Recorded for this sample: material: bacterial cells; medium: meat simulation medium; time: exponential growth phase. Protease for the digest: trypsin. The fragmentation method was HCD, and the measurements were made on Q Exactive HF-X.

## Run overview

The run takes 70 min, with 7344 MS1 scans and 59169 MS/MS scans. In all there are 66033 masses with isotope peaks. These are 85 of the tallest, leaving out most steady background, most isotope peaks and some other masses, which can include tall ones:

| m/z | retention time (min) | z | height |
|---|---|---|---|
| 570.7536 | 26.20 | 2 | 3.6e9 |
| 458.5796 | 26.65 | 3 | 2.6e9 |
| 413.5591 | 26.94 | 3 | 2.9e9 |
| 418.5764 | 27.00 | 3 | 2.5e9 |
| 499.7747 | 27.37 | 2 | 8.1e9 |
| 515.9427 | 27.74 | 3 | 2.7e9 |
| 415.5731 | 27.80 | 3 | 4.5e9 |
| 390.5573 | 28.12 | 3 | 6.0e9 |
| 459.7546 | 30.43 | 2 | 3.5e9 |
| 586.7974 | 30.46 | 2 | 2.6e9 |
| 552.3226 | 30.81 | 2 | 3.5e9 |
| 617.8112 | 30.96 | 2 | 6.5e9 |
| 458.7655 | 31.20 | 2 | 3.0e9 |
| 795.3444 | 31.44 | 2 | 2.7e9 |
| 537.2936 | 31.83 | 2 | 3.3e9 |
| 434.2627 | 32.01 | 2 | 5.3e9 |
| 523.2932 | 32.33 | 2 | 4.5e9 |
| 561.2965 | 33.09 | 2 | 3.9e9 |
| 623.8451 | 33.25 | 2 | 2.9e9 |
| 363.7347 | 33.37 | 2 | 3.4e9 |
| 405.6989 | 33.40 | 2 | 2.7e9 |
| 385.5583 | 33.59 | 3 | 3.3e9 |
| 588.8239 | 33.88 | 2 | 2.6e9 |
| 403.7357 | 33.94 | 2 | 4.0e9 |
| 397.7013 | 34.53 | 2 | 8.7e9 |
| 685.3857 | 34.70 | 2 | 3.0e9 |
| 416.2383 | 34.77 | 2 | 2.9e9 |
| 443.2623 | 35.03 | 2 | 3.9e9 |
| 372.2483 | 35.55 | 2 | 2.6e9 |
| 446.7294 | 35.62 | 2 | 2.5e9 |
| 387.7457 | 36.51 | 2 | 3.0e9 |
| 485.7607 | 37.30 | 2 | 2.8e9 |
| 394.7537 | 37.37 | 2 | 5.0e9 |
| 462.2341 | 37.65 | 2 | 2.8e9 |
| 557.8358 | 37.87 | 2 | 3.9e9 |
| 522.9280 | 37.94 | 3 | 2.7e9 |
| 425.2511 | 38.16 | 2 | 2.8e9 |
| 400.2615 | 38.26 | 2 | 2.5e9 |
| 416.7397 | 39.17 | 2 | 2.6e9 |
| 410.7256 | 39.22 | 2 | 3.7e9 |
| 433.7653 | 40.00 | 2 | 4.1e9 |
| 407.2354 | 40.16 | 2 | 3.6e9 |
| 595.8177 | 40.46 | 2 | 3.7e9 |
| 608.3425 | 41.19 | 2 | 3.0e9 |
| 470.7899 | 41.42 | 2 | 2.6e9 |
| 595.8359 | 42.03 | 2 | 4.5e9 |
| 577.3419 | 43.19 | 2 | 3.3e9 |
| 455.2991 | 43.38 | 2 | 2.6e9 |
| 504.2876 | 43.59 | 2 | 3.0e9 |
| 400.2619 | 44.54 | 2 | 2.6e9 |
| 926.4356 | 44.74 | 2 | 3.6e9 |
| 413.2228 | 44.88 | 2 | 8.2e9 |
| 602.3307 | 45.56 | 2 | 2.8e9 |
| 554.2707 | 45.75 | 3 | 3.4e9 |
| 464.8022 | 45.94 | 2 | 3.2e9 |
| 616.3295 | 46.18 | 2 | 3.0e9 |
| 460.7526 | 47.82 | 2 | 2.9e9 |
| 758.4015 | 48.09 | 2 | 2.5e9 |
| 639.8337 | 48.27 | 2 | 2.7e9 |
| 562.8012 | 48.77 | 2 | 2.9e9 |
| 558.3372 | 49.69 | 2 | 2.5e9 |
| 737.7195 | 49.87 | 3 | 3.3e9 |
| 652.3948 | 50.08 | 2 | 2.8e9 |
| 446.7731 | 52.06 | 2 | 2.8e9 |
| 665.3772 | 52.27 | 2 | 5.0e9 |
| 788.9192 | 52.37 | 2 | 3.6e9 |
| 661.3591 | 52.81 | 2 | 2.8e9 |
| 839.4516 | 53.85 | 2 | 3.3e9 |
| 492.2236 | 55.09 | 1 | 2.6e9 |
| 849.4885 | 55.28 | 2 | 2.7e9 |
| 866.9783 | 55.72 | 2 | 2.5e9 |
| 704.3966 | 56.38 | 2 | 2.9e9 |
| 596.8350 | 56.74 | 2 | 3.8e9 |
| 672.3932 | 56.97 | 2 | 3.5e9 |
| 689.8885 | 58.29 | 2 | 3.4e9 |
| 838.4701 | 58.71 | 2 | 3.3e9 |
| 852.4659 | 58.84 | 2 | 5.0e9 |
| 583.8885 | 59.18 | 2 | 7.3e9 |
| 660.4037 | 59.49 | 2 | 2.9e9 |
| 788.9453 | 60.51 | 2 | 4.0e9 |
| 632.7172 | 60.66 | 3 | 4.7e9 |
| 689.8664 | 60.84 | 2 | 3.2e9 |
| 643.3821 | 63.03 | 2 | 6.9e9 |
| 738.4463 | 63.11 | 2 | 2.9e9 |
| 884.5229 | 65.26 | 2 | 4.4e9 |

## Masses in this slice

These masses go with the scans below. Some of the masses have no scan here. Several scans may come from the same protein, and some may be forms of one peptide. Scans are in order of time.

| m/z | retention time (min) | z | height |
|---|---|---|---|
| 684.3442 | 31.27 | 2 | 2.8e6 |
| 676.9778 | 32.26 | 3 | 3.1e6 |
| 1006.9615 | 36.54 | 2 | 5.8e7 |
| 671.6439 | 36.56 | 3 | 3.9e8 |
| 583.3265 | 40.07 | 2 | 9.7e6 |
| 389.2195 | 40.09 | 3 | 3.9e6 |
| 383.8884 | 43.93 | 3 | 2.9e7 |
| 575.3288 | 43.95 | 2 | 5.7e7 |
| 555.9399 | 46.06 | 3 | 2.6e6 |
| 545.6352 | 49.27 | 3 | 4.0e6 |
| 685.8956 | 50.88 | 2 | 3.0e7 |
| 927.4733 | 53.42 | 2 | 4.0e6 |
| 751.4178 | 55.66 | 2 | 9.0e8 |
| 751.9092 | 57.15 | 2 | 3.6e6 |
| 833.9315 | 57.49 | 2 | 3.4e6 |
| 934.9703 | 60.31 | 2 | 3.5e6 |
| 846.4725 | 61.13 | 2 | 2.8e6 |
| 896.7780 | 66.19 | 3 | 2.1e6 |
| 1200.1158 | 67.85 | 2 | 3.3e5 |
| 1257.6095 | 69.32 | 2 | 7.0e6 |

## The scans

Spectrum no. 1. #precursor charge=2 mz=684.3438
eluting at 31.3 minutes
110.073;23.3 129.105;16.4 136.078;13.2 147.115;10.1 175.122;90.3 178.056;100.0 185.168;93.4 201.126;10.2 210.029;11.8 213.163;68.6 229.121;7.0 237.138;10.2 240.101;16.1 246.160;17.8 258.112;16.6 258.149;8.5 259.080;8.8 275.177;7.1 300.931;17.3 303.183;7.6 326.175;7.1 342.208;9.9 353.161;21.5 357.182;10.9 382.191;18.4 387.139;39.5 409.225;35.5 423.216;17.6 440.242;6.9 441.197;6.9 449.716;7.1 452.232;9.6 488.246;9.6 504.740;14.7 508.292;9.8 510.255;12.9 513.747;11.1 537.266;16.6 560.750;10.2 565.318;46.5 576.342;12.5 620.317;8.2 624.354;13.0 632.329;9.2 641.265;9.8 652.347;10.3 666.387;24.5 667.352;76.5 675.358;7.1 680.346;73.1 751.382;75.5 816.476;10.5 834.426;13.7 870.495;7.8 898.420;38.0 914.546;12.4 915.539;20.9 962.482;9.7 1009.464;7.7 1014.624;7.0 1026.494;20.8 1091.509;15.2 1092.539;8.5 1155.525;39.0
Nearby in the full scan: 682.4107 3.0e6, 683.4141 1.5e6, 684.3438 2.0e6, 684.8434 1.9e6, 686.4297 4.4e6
Assigned peaks: 136.078 immonium Y | 175.122 y1 | 185.168 a2 | 201.126 internal VE-CO | 213.163 b2 | 229.121 internal VE | 240.101 internal EQ-H2O | 246.160 y2 | 258.112 internal EQ | 342.208 b3 | 357.182 internal VEQ | 409.225 y3 | 441.197 y8-NH3++ | 449.716 y8++ | 508.292 y4 | 513.747 y9++ | 565.318 y5 | 652.347 p-CH4SO++ | 680.346 y6 | 751.382 y7 | 834.426 y8-CH4SO | 898.420 y8 | 962.482 y9-CH4SO | 1009.464 y9-NH3 | 1026.494 y9 | 1155.525 y10
Best match: IVEQM(+15.99)AN(+0.98)GVYAR
ID confidence: 99%
Protein: Aspartate carbamoyltransferase (pyrB, A0A1D2LD53)

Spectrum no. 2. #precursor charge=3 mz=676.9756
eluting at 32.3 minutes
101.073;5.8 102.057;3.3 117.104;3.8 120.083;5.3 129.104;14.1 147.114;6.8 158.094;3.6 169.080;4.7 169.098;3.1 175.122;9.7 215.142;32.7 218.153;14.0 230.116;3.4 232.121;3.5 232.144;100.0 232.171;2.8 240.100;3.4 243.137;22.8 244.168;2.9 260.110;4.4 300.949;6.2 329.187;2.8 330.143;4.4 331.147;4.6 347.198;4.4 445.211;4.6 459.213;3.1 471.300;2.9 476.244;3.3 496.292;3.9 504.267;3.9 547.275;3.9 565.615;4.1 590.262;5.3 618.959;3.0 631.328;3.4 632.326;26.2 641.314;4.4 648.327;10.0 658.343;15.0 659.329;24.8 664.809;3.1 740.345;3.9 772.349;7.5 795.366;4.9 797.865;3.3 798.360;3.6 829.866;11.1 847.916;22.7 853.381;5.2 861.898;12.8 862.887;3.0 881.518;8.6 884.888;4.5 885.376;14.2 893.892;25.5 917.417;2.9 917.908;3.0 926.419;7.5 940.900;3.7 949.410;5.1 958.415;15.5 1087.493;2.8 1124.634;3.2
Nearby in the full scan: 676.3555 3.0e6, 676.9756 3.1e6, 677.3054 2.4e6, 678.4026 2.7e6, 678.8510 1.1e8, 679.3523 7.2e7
Assigned peaks: 101.073 immonium Q | 102.057 immonium E | 120.083 immonium F | 129.104 y1-H2O | 147.114 y1 | 215.142 a2 | 218.153 y2 | 243.137 b2 | 329.187 y3-H2O | 347.198 y3 | 459.213 y4-NH3 | 476.244 y4 | 547.275 y5 | 648.327 y6 | 740.345 y13-CH4SO++ | 772.349 y13++ | 795.366 y7 | 797.865 y14-CH4SO++ | 798.360 y14-CH4SO++ isotope | 829.866 y14++ | 861.898 y15-CH4SO++ | 884.888 y15-H2O++ | 885.376 y15-NH3++ | 893.892 y15++ | 926.419 y16-CH4SO++ | 949.410 y16-H2O++ | 958.415 y16++
Best match: IEQDTDRDNFM(+15.99)TAEEAK
ID confidence: 99%
Protein: ATP-dependent Clp protease proteolytic subunit (clpP, A0A1D2LGV8)

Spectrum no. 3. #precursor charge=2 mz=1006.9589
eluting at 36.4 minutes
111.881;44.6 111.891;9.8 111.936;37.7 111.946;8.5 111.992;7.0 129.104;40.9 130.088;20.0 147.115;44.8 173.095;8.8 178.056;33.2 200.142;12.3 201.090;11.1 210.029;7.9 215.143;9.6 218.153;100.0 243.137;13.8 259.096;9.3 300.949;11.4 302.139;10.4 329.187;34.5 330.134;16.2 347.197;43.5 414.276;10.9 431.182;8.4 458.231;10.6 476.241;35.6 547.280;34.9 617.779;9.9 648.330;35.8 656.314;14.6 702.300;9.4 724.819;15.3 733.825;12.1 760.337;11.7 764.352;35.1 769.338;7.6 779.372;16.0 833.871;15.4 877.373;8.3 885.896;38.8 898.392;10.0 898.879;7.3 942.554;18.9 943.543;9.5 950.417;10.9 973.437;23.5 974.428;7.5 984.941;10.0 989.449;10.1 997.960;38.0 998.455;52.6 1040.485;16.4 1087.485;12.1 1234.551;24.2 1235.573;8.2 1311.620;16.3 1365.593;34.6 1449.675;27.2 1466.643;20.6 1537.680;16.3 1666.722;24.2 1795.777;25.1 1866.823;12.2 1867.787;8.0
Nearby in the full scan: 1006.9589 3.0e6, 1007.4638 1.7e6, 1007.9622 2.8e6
Compared with scan 2, this peptide measures about 16.00 Da lighter. Recurring here: that scan's b2, y1, y2, y3, y4, y5 and y6. Shifted by that mass, divided by the ion's charge: scan 2's y7 to 779.372, y13++ to 764.352, y15++ to 885.896, y16++ to 950.417.
Assigned peaks: 129.104 y1-H2O | 130.088 y1-NH3 | 147.115 y1 | 173.095 internal TA | 200.142 y2-H2O | 201.090 internal AE | 215.143 a2 | 218.153 y2 | 243.137 b2 | 259.096 internal EE | 302.139 internal TAE | 329.187 y3-H2O | 330.134 internal AEE | 347.197 y3 | 431.182 internal TAEE | 458.231 y4-H2O | 476.241 y4 | 547.280 y5 | 617.779 b10++ | 648.330 y6 | 656.314 y11++ | 702.300 b6 | 724.819 b12-H2O++ | 733.825 b12++ | 760.337 b13-H2O++ | 764.352 y13++ | 769.338 b13++ | 779.372 y7 | 833.871 b14++ | 885.896 y15++ | 898.392 b15++ | 950.417 y16++ | 973.437 b8 | 997.960 p-H2O++ | 998.455 p-NH3++ | 1040.485 y9 | 1087.485 b9 | 1234.551 b10 | 1311.620 y11 | 1365.593 b11 | 1466.643 b12 | 1537.680 b13 | 1666.722 b14 | 1795.777 b15 | 1866.823 b16
Best match: IEQDTDRDNFMTAEEAK
ID confidence: 99%
Protein: ATP-dependent Clp protease proteolytic subunit (clpP, A0A1D2LGV8)

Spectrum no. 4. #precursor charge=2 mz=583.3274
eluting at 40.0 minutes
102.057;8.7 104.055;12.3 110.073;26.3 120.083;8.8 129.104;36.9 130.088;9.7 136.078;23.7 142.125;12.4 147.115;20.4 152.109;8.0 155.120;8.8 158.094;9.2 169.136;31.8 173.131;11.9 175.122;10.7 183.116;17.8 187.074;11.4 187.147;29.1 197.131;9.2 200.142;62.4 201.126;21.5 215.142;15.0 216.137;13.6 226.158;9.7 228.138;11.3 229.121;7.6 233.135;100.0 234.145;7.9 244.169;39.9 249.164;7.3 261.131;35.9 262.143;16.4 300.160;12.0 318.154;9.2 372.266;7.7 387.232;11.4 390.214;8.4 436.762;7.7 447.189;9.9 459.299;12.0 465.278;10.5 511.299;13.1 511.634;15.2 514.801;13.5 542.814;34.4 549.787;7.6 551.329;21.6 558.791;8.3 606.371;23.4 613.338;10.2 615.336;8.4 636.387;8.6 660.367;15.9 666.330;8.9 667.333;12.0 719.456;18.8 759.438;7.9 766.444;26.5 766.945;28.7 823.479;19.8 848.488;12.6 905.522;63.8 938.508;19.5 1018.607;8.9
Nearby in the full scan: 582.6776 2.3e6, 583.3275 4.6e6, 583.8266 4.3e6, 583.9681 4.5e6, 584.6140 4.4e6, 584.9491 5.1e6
Assigned peaks: 102.057 immonium E | 104.055 immonium M | 120.083 immonium F | 129.104 y1-H2O | 130.088 y1-NH3 | 147.115 y1 | 197.131 b2-CH4SO | 226.158 y2-H2O | 233.135 a2 | 244.169 y2 | 261.131 b2 | 300.160 internal LGE | 318.154 b3 | 372.266 y3 | 459.299 y4 | 551.329 p-CH4SO++ | 606.371 y5 | 719.456 y6 | 905.522 y8 | 1018.607 y9
Best match: M(+15.99)LGELFSKPK
ID confidence: 99%
Protein: Acetyl-coenzyme A carboxylase carboxyl transferase subunit beta (accD, A0A2X0QC85)

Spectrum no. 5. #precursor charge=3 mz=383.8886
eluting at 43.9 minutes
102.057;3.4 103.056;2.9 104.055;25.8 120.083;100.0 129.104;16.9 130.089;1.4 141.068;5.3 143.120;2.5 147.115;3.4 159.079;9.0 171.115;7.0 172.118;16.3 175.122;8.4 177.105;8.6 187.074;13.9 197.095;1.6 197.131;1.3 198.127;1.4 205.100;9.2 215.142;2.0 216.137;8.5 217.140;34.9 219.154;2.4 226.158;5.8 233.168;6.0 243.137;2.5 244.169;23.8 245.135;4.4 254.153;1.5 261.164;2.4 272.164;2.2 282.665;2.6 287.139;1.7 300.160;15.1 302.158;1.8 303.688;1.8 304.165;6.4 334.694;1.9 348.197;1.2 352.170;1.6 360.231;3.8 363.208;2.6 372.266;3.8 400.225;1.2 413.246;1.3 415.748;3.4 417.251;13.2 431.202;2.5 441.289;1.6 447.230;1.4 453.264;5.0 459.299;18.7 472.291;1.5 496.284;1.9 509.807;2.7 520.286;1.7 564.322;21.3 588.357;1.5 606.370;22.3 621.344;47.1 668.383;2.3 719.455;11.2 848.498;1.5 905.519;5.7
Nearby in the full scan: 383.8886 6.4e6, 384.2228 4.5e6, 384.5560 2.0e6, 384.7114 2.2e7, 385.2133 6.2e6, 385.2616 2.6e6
Relative to scan 4, this peptide measures about 16.00 Da lighter. Shared peaks include scan 4's y1, y2, y3, y4, y5, y6 and y8. Moved by the same mass: that scan's b2 to 245.135, b3 to 302.158.
Assigned peaks: 102.057 immonium E | 104.055 immonium M | 120.083 immonium F | 129.104 y1-H2O | 130.089 y1-NH3 | 143.120 internal LG-CO | 147.115 y1 | 159.079 internal GE-CO | 171.115 internal LG | 187.074 internal GE | 198.127 internal SK-H2O | 215.142 internal EL-CO | 216.137 internal SK | 217.140 a2 | 226.158 y2-H2O | 233.168 internal LF-CO | 243.137 internal EL | 244.169 y2 | 245.135 b2 | 261.164 internal LF | 300.160 internal LGE | 302.158 b3 | 303.688 y5++ | 348.197 internal LFS | 360.231 y6++ | 363.208 internal FSK | 372.266 y3 | 413.246 internal LGEL | 415.748 y7-H2O++ | 431.202 b4 | 441.289 y4-H2O | 447.230 internal GELF | 453.264 y8++ | 459.299 y4 | 509.807 y9++ | 588.357 y5-H2O | 606.370 y5 | 719.455 y6 | 848.498 y7 | 905.519 y8
Best match: MLGELFSKPK
ID confidence: 99%
Protein: Acetyl-coenzyme A carboxylase carboxyl transferase subunit beta (accD, A0A2X0QC85)

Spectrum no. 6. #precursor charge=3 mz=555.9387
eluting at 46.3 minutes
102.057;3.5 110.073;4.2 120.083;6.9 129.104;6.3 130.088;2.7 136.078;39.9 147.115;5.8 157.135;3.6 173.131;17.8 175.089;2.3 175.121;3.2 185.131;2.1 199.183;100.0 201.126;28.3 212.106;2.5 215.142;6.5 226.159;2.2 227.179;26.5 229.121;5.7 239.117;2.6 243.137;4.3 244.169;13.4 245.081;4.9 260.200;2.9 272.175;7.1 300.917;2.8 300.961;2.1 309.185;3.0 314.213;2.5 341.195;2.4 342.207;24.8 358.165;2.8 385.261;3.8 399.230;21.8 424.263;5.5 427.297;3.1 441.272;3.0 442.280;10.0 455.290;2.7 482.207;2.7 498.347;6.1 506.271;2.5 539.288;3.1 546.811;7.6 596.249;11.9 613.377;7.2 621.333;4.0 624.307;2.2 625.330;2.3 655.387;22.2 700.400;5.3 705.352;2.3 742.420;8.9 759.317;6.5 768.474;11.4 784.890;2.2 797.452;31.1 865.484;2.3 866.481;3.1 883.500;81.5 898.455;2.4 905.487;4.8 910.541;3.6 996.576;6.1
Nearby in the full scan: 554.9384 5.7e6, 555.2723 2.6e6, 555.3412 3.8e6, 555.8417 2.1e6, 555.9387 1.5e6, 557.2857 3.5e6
Assigned peaks: 102.057 immonium E | 110.073 immonium H | 136.078 immonium Y | 175.121 y1 | 239.117 b2 | 272.175 y2 | 385.261 y3 | 482.207 b4 | 498.347 y4 | 596.249 b5 | 613.377 y5 | 742.420 y6 | 759.317 b6 | 905.487 y7
Best match: HTENNYYEDLIPR with an M+2 precursor
ID confidence: 99%
Protein: Aspartate carbamoyltransferase (pyrB, A0A1D2LD53)

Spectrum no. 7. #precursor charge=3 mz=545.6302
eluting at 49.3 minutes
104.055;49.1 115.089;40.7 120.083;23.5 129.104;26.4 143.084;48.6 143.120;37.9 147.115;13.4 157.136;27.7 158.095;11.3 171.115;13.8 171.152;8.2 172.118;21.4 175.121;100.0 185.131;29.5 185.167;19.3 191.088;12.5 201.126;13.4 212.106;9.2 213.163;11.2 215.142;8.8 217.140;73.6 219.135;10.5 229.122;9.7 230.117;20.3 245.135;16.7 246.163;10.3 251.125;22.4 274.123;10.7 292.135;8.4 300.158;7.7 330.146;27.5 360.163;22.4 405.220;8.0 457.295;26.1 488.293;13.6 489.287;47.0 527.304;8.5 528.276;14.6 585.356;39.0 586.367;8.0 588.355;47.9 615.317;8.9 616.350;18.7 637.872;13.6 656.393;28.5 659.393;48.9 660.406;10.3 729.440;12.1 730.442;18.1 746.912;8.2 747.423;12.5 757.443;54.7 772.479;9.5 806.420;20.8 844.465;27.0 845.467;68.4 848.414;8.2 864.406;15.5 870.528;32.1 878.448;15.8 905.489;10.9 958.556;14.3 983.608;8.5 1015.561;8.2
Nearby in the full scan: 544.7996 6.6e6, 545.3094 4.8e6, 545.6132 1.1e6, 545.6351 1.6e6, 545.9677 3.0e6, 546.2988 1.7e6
Assigned peaks: 104.055 immonium M | 115.089 a2 | 120.083 immonium F | 143.084 b2 | 158.095 y1-NH3 | 175.121 y1 | 212.106 b3-H2O | 230.117 b3 | 274.123 internal GSF-H2O | 292.135 internal GSF | 405.220 internal GSFL | 457.295 y4 | 585.356 y6 | 637.872 y13++ | 656.393 y7 | 746.912 y15++ | 757.443 y8 | 870.528 y9 | 878.448 b9 | 983.608 y10
Best match: AASMGSFLLTAGAPGKR
ID confidence: 90%
Protein: ATP-dependent Clp protease proteolytic subunit (clpP, A0A1D2LGV8)

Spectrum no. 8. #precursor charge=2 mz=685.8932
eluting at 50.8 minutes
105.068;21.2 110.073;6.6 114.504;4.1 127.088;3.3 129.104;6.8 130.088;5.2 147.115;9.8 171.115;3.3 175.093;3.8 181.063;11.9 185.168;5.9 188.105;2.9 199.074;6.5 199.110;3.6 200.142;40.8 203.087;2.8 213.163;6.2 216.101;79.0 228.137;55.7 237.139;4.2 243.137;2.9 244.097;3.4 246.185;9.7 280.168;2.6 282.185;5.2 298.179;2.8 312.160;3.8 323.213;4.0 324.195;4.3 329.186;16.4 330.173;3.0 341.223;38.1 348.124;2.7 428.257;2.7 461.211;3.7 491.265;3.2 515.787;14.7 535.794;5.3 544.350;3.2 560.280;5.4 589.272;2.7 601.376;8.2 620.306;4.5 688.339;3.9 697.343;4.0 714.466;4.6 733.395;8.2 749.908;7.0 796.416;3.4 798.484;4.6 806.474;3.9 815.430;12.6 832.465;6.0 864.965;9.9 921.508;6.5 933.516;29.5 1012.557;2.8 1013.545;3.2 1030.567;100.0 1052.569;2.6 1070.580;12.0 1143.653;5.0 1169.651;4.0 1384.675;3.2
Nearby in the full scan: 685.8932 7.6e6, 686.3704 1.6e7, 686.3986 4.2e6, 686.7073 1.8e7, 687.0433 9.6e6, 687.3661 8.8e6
Assigned peaks: 171.115 internal PT-CO | 185.168 internal VI-CO | 199.110 internal PT | 200.142 a2 | 213.163 internal VI | 228.137 b2 | 243.137 internal IE | 280.168 internal PTV-H2O | 298.179 internal PTV | 323.213 b3-H2O | 324.195 b3-NH3 | 341.223 b3 | 491.265 y4 | 515.787 y9++ | 620.306 y5 | 733.395 y6 | 815.430 y7-NH3 | 832.465 y7 | 933.516 y8 | 1012.557 y9-H2O | 1013.545 y9-NH3 | 1030.567 y9 | 1143.653 y10
Best match: NLIPTVIEQTSR
ID confidence: 99%
Protein: ATP-dependent Clp protease proteolytic subunit (clpP, A0A1D2LGV8)
Likely interfering peptide: SQIVMSELVHPEYQAVVK, charge 3, m/z 686.37; its peaks: 147.115 y1 | 216.101 b2 | 246.185 y2 | 329.186 b3 | 428.257 b4 | 544.350 y5 | 1070.580 y9 | 1169.651 y10

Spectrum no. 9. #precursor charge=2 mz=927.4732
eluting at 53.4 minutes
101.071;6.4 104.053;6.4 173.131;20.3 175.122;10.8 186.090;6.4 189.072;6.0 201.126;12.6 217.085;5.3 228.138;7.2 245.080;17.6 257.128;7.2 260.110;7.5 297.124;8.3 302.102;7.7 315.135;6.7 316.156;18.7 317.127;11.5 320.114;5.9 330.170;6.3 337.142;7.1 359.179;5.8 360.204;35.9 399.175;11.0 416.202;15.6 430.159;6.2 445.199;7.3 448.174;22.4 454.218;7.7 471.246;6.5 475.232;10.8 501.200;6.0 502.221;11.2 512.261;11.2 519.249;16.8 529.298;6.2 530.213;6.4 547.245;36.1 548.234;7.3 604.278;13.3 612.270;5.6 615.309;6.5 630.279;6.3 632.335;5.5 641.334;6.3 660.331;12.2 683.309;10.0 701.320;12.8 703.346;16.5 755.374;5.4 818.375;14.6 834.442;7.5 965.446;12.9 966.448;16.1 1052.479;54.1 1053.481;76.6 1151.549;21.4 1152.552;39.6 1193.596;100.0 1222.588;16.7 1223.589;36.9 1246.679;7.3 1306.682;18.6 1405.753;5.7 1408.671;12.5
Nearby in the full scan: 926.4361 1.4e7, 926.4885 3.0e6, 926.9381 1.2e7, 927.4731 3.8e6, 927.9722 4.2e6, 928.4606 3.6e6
Assigned peaks: 101.071 immonium Q | 104.053 immonium M | 189.072 b2 | 302.102 b3-H2O | 320.114 b3 | 359.179 internal MQV | 416.202 internal GMQV | 430.159 b4-H2O | 448.174 b4 | 519.249 a5 | 530.213 b5-NH3 | 547.245 b5 | 632.335 a6 | 660.331 b6 | 834.442 y8 | 1193.596 y11 | 1306.682 y12 | 1405.753 y13
Best match: MGMQVIPFDASQSSINK with an M+1 precursor
ID confidence: 90%
Protein: Aspartate carbamoyltransferase (pyrB, A0A1D2LD53)

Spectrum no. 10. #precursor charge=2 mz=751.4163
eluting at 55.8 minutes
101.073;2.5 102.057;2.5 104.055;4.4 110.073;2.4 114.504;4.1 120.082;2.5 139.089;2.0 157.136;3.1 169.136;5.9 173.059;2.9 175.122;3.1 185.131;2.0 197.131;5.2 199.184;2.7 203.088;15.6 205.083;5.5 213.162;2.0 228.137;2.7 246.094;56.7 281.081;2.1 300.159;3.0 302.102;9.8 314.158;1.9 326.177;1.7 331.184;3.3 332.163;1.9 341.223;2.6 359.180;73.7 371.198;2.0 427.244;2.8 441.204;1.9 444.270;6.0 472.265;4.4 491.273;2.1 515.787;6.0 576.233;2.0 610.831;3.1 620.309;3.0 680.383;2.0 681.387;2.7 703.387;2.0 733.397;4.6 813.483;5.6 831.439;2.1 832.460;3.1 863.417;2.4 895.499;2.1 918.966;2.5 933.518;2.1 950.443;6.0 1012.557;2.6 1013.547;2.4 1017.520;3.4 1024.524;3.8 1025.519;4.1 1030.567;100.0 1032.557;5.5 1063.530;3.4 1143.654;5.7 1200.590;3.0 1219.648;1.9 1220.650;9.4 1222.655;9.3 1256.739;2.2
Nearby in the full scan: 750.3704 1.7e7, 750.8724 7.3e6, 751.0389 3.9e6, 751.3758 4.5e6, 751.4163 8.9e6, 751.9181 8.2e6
Compared with scan 8, this peptide measures about 131.05 Da heavier. Shared peaks include that scan's y5, y6, y7, y8, y9, y9++ and y10. Moved by the same mass: scan 8's b2 to 359.180 (b3 here), b3 to 472.265 (b4 here).
Assigned peaks: 101.073 immonium Q | 102.057 immonium E | 104.055 immonium M | 175.122 y1 | 213.162 internal VI | 228.137 internal NL | 246.094 b2 | 331.184 a3 | 341.223 internal NLI | 359.180 b3 | 444.270 a4 | 472.265 b4 | 515.787 y9++ | 620.309 y5 | 733.397 y6 | 832.460 y7 | 933.518 y8 | 1012.557 y9-H2O | 1013.547 y9-NH3 | 1030.567 y9 | 1143.654 y10 | 1256.739 y11
Best match: MNLIPTVIEQTSR
ID confidence: 99%
Protein: ATP-dependent Clp protease proteolytic subunit (clpP, A0A1D2LGV8)
Likely interfering peptide: ADLALWQTALNER, charge 2, m/z 750.91; its peaks: 300.159 b3 | 371.198 b4 | 703.387 y6 | 831.439 y7 | 1017.520 y8

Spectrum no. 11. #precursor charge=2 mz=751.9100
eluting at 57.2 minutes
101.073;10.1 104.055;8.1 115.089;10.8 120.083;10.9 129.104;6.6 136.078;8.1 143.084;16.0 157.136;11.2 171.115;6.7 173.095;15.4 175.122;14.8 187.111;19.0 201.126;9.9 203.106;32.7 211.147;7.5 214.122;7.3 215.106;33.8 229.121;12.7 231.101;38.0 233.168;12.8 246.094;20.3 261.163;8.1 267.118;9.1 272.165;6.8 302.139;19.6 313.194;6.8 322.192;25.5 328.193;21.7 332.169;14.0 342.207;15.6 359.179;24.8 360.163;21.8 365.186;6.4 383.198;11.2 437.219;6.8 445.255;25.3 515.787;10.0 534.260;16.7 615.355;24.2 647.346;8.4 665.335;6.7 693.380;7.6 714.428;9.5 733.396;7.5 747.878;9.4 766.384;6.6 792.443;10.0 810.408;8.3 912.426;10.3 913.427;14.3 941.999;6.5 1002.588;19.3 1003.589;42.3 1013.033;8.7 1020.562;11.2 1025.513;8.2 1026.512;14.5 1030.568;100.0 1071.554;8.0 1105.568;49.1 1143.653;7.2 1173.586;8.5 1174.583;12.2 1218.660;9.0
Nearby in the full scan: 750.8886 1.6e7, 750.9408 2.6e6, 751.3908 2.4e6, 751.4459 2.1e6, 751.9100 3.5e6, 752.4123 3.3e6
Assigned peaks: 101.073 immonium Q | 104.055 immonium M | 175.122 y1 | 332.169 a3 | 360.163 b3 | 515.787 y9++ | 733.396 y6 | 1030.568 y9 | 1143.653 y10
Best match: MN(+0.98)LIPTVIEQTSR
ID confidence: 25%
Runners-up: MNLIPTVIEQTSR with an M+1 precursor, probability 20%
A deamidated peptide is hard to tell from a heavier isotope of the unmodified one.
Protein: ATP-dependent Clp protease proteolytic subunit (clpP, A0A1D2LGV8), if the peptide is right

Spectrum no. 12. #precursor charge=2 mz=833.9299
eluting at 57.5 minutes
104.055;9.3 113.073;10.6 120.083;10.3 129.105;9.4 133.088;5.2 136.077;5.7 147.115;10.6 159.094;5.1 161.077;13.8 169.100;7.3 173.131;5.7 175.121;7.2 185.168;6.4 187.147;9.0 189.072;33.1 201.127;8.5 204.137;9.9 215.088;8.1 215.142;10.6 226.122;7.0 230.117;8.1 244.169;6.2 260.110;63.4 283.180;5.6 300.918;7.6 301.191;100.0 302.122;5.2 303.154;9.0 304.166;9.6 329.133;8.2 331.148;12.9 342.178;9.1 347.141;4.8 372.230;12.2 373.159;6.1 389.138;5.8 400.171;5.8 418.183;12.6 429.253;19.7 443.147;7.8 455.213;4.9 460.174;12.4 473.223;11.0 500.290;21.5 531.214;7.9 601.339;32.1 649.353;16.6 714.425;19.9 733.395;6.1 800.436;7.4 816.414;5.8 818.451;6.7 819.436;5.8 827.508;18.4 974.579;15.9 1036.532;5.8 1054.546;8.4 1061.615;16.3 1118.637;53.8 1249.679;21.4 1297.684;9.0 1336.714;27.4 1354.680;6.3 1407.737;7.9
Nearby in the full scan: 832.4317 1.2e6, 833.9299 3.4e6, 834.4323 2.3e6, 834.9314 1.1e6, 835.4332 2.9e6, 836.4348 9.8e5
Assigned peaks: 104.055 immonium M | 120.083 immonium F | 129.105 y1-H2O | 147.115 y1 | 161.077 a2 | 169.100 internal AP | 187.147 internal LT-CO | 189.072 b2 | 204.137 y2 | 215.142 internal LT | 226.122 internal GAP | 230.117 internal AAS | 260.110 b3 | 283.180 y3-H2O | 301.191 y3 | 303.154 a4 | 331.148 b4 | 347.141 internal ASMG | 372.230 y4 | 400.171 b5-H2O | 418.183 b5 | 429.253 y5 | 500.290 y6 | 531.214 b6-H2O | 601.339 y7 | 714.425 y8 | 827.508 y9 | 974.579 y10 | 1061.615 y11 | 1118.637 y12 | 1249.679 y13 | 1336.714 y14
Best match: GMAASMGSFLLTAGAPGK
ID confidence: 99%
Protein: ATP-dependent Clp protease proteolytic subunit (clpP, A0A1D2LGV8)

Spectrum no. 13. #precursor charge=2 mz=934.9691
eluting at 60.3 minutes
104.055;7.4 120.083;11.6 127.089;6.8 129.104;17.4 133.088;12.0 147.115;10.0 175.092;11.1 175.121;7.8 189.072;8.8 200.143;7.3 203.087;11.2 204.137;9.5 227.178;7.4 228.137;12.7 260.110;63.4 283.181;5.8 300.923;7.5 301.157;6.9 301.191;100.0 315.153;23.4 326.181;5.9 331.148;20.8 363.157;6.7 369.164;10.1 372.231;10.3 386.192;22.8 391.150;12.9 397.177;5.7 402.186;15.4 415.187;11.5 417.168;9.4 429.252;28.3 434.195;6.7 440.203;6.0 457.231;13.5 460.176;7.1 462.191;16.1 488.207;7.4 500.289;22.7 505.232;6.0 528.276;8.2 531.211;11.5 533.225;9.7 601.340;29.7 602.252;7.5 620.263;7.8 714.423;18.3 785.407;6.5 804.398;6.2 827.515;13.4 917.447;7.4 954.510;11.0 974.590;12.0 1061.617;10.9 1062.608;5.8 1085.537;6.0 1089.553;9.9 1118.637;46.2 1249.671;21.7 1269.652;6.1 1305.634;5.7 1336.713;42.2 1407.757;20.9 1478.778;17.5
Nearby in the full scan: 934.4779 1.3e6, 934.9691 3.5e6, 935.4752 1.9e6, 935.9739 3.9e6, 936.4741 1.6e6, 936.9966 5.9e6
Compared with scan 12, the neutral mass is about 202.08 Da heavier. Recurring here: scan 12's y7, y8, y9, y10, y11, y12, y13 and y14. Moved by the same mass: that scan's b2 to 391.150 (b4 here), b3 to 462.191 (b5 here), b4 to 533.225 (b6 here), b5 to 620.263 (b7 here).
Assigned peaks: 104.055 immonium M | 120.083 immonium F | 129.104 y1-H2O | 147.115 y1 | 175.092 a2 | 189.072 internal MG | 203.087 b2 | 204.137 y2 | 227.178 internal LL | 260.110 b3 | 283.181 y3-H2O | 301.157 internal TAGA | 301.191 y3 | 331.148 internal GMAA | 363.157 a4 | 372.231 y4 | 391.150 b4 | 429.252 y5 | 434.195 a5 | 462.191 b5 | 500.289 y6 | 505.232 a6 | 533.225 b6 | 601.340 y7 | 602.252 b7-H2O | 620.263 b7 | 714.423 y8 | 827.515 y9 | 974.590 y10 | 1061.617 y11 | 1118.637 y12 | 1249.671 y13 | 1336.713 y14 | 1407.757 y15 | 1478.778 y16
Best match: AMGMAASMGSFLLTAGAPGK
ID confidence: 99%
Protein: ATP-dependent Clp protease proteolytic subunit (clpP, A0A1D2LGV8)

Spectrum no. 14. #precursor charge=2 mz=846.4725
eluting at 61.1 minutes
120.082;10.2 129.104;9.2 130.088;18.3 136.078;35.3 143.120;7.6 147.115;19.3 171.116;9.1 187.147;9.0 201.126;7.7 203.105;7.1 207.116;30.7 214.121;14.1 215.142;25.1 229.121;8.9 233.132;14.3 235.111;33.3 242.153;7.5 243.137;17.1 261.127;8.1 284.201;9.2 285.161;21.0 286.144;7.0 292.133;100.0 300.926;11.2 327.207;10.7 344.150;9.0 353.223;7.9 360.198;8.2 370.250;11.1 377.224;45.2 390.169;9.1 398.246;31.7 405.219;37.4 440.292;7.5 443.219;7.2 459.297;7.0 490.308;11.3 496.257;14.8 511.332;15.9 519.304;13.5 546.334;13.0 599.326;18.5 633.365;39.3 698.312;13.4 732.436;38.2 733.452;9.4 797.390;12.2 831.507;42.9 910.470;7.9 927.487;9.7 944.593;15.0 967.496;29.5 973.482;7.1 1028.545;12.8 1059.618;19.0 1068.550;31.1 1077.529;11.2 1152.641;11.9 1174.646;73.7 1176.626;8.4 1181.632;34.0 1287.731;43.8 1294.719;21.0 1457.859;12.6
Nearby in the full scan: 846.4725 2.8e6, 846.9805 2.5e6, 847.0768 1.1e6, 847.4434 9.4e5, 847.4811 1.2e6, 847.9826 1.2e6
Assigned peaks: 129.104 y1-H2O | 130.088 y1-NH3 | 136.078 immonium Y | 143.120 internal GL-CO | 147.115 y1 | 171.116 internal GL | 201.126 internal ID-CO | 207.116 a2 | 229.121 internal ID | 235.111 b2 | 284.201 internal GLI | 292.133 b3 | 344.150 internal IDD | 377.224 a4 | 405.219 b4 | 443.219 internal DDIV | 459.297 y4 | 546.334 y5 | 633.365 y6 | 732.436 y7 | 831.507 y8 | 944.593 y9 | 1059.618 y10 | 1174.646 y11 | 1287.731 y12
Best match: AYGLIDDIVVSSQALK
ID confidence: 90%
Protein: ATP-dependent Clp protease proteolytic subunit (clpP, A0A1D2LGV8)
Likely interfering peptide: AAAALILTGLVSDGYTR, charge 2, m/z 846.48; its peaks: 214.121 b3 | 285.161 b4 | 398.246 b5 | 496.257 y4 | 511.332 b6 | 797.390 y7 | 967.496 y9 | 1068.550 y10 | 1181.632 y11 | 1294.719 y12

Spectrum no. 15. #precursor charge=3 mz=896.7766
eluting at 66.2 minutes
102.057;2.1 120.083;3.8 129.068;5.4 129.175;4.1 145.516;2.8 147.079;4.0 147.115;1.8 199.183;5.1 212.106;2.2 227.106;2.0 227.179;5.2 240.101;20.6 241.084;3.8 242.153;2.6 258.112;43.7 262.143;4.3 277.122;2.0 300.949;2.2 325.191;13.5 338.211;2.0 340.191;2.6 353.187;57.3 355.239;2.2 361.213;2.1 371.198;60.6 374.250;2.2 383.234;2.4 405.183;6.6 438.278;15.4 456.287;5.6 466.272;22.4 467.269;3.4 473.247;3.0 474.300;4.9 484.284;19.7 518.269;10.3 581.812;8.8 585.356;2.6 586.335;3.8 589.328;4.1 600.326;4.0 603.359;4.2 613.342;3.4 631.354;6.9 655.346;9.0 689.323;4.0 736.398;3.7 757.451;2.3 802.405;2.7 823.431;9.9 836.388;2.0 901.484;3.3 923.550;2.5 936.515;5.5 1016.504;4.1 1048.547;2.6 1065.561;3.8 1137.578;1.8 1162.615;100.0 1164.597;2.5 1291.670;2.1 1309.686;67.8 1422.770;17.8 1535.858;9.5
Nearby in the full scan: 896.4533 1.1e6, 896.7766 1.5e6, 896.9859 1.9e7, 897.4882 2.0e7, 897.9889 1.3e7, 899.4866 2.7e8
Assigned peaks: 120.083 immonium F | 585.356 y6
Best match: ADVQTM(+15.99)AMGMAASMGSFLLTAGAPGKR with an M+2 precursor
ID confidence: 15%
Runners-up: ADVQTMAMGMAASM(+15.99)GSFLLTAGAPGKR with an M+2 precursor, probability 10%; ADVQTMAM(+15.99)GMAASMGSFLLTAGAPGKR with an M+2 precursor, probability 10%; QQFERLGWHAKDNESLDDELTR with an M+1 precursor, probability 5%
Protein: ATP-dependent Clp protease proteolytic subunit (clpP, A0A1D2LGV8), if the peptide is right

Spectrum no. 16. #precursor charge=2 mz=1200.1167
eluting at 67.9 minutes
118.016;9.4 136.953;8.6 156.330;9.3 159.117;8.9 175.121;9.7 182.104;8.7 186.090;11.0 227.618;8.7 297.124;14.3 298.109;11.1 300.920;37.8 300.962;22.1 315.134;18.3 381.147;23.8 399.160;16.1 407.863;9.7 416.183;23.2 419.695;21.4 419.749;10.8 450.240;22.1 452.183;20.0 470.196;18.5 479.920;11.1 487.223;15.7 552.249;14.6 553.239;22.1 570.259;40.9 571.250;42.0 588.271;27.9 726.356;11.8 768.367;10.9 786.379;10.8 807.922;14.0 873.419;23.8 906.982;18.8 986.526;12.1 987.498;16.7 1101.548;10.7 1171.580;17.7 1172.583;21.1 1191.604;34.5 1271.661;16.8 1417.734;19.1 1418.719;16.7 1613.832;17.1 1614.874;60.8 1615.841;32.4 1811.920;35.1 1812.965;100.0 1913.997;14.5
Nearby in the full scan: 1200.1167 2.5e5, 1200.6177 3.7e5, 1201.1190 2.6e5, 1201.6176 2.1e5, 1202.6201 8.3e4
Assigned peaks: 175.121 y1 | 186.090 b2 | 297.124 b3-H2O | 298.109 b3-NH3 | 315.134 b3 | 399.160 b4-NH3 | 416.183 b4 | 450.240 y4 | 470.196 b5-NH3 | 487.223 b5 | 570.259 b6-H2O | 571.250 b6-NH3 | 588.271 b6 | 726.356 y6 | 768.367 b8-H2O | 786.379 b8 | 873.419 y7 | 1171.580 y10 | 1172.583 y10 isotope | 1191.604 p-NH3++ | 1417.734 y12 | 1613.832 y14
Best match: QGETATPTPVFVANLFFESSTR
ID confidence: 99%
Protein: Aspartate carbamoyltransferase (pyrB, A0A1D2LD53)

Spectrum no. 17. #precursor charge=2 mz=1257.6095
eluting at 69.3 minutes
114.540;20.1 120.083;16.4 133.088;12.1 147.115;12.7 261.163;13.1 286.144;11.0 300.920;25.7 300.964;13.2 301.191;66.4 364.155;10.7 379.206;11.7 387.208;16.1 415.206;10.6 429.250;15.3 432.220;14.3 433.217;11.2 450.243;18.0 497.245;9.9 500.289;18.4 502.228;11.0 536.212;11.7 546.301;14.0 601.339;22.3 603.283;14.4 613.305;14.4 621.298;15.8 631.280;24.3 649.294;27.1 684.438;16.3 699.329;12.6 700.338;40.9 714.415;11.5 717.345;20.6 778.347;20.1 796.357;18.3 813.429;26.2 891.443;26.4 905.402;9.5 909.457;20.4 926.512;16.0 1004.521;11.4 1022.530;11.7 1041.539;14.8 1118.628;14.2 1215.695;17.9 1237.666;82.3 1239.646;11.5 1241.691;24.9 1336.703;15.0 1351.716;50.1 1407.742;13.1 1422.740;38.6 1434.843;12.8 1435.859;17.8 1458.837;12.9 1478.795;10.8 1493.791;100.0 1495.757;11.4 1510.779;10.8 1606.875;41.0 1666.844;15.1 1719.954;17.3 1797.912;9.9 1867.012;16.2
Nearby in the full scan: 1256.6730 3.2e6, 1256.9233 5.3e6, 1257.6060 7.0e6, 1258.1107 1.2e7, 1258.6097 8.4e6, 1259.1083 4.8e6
Compared with scan 13, the neutral mass is about 645.28 Da heavier. Recurring here: scan 13's y5, y6, y7, y8, y12, y14, y15 and y16. Shifted by that mass: scan 13's b3 to 905.402 (b9 here).
Assigned peaks: 120.083 immonium F | 147.115 y1 | 286.144 b3 | 301.191 y3 | 429.250 y5 | 497.245 b5-H2O | 500.289 y6 | 601.339 y7 | 699.329 b7-H2O | 714.415 y8 | 717.345 b7 | 905.402 b9 | 1118.628 y12 | 1336.703 y14 | 1407.742 y15 | 1478.795 y16 | 1666.844 y18 | 1797.912 y19
Best match: ADVQTMAMGMAASMGSFLLTAGAPGK
ID confidence: 99%
Protein: ATP-dependent Clp protease proteolytic subunit (clpP, A0A1D2LGV8)

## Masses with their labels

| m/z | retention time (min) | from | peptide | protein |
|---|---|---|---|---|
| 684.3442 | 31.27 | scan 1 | IVEQM(+15.99)AN(+0.98)GVYAR | pyrB |
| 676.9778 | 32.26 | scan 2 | IEQDTDRDNFM(+15.99)TAEEAK | clpP |
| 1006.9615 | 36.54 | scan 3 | IEQDTDRDNFMTAEEAK | clpP |
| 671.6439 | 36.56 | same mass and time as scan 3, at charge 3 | IEQDTDRDNFMTAEEAK | clpP |
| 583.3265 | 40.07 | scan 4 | M(+15.99)LGELFSKPK | accD |
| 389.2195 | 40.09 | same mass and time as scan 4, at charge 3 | M(+15.99)LGELFSKPK | accD |
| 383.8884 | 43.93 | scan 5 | MLGELFSKPK | accD |
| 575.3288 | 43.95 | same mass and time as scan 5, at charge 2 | MLGELFSKPK | accD |
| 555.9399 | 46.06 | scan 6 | HTENNYYEDLIPR with an M+2 precursor | pyrB |
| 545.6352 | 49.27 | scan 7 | AASMGSFLLTAGAPGKR | clpP |
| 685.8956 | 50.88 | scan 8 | NLIPTVIEQTSR | clpP |
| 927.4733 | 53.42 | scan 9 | MGMQVIPFDASQSSINK with an M+1 precursor | pyrB |
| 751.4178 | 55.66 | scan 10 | MNLIPTVIEQTSR | clpP |
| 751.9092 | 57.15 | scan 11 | MN(+0.98)LIPTVIEQTSR (only a guess) | clpP, if the peptide is right |
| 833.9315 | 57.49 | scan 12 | GMAASMGSFLLTAGAPGK | clpP |
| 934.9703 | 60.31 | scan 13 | AMGMAASMGSFLLTAGAPGK | clpP |
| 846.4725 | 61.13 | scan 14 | AYGLIDDIVVSSQALK | clpP |
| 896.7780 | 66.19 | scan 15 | ADVQTM(+15.99)AMGMAASMGSFLLTAGAPGKR with an M+2 precursor (only a guess) | clpP, if the peptide is right |
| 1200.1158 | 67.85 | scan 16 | QGETATPTPVFVANLFFESSTR | pyrB |
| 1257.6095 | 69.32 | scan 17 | ADVQTMAMGMAASMGSFLLTAGAPGK | clpP |

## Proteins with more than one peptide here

- Scans 1, 6, 9 and 16: 4 peptides of Aspartate carbamoyltransferase (pyrB, A0A1D2LD53). These scans cover residues 27-48, 60-76, 99-111 and 272-283 of its 297 residues.
- Scans 2, 3, 7, 8, 10, 12, 13, 14 and 17: 8 peptides of ATP-dependent Clp protease proteolytic subunit (clpP, A0A1D2LGV8). These scans cover residues 1-13, 86-112 and 165-197 of its 197 residues. Scans 11 and 15 may belong here too.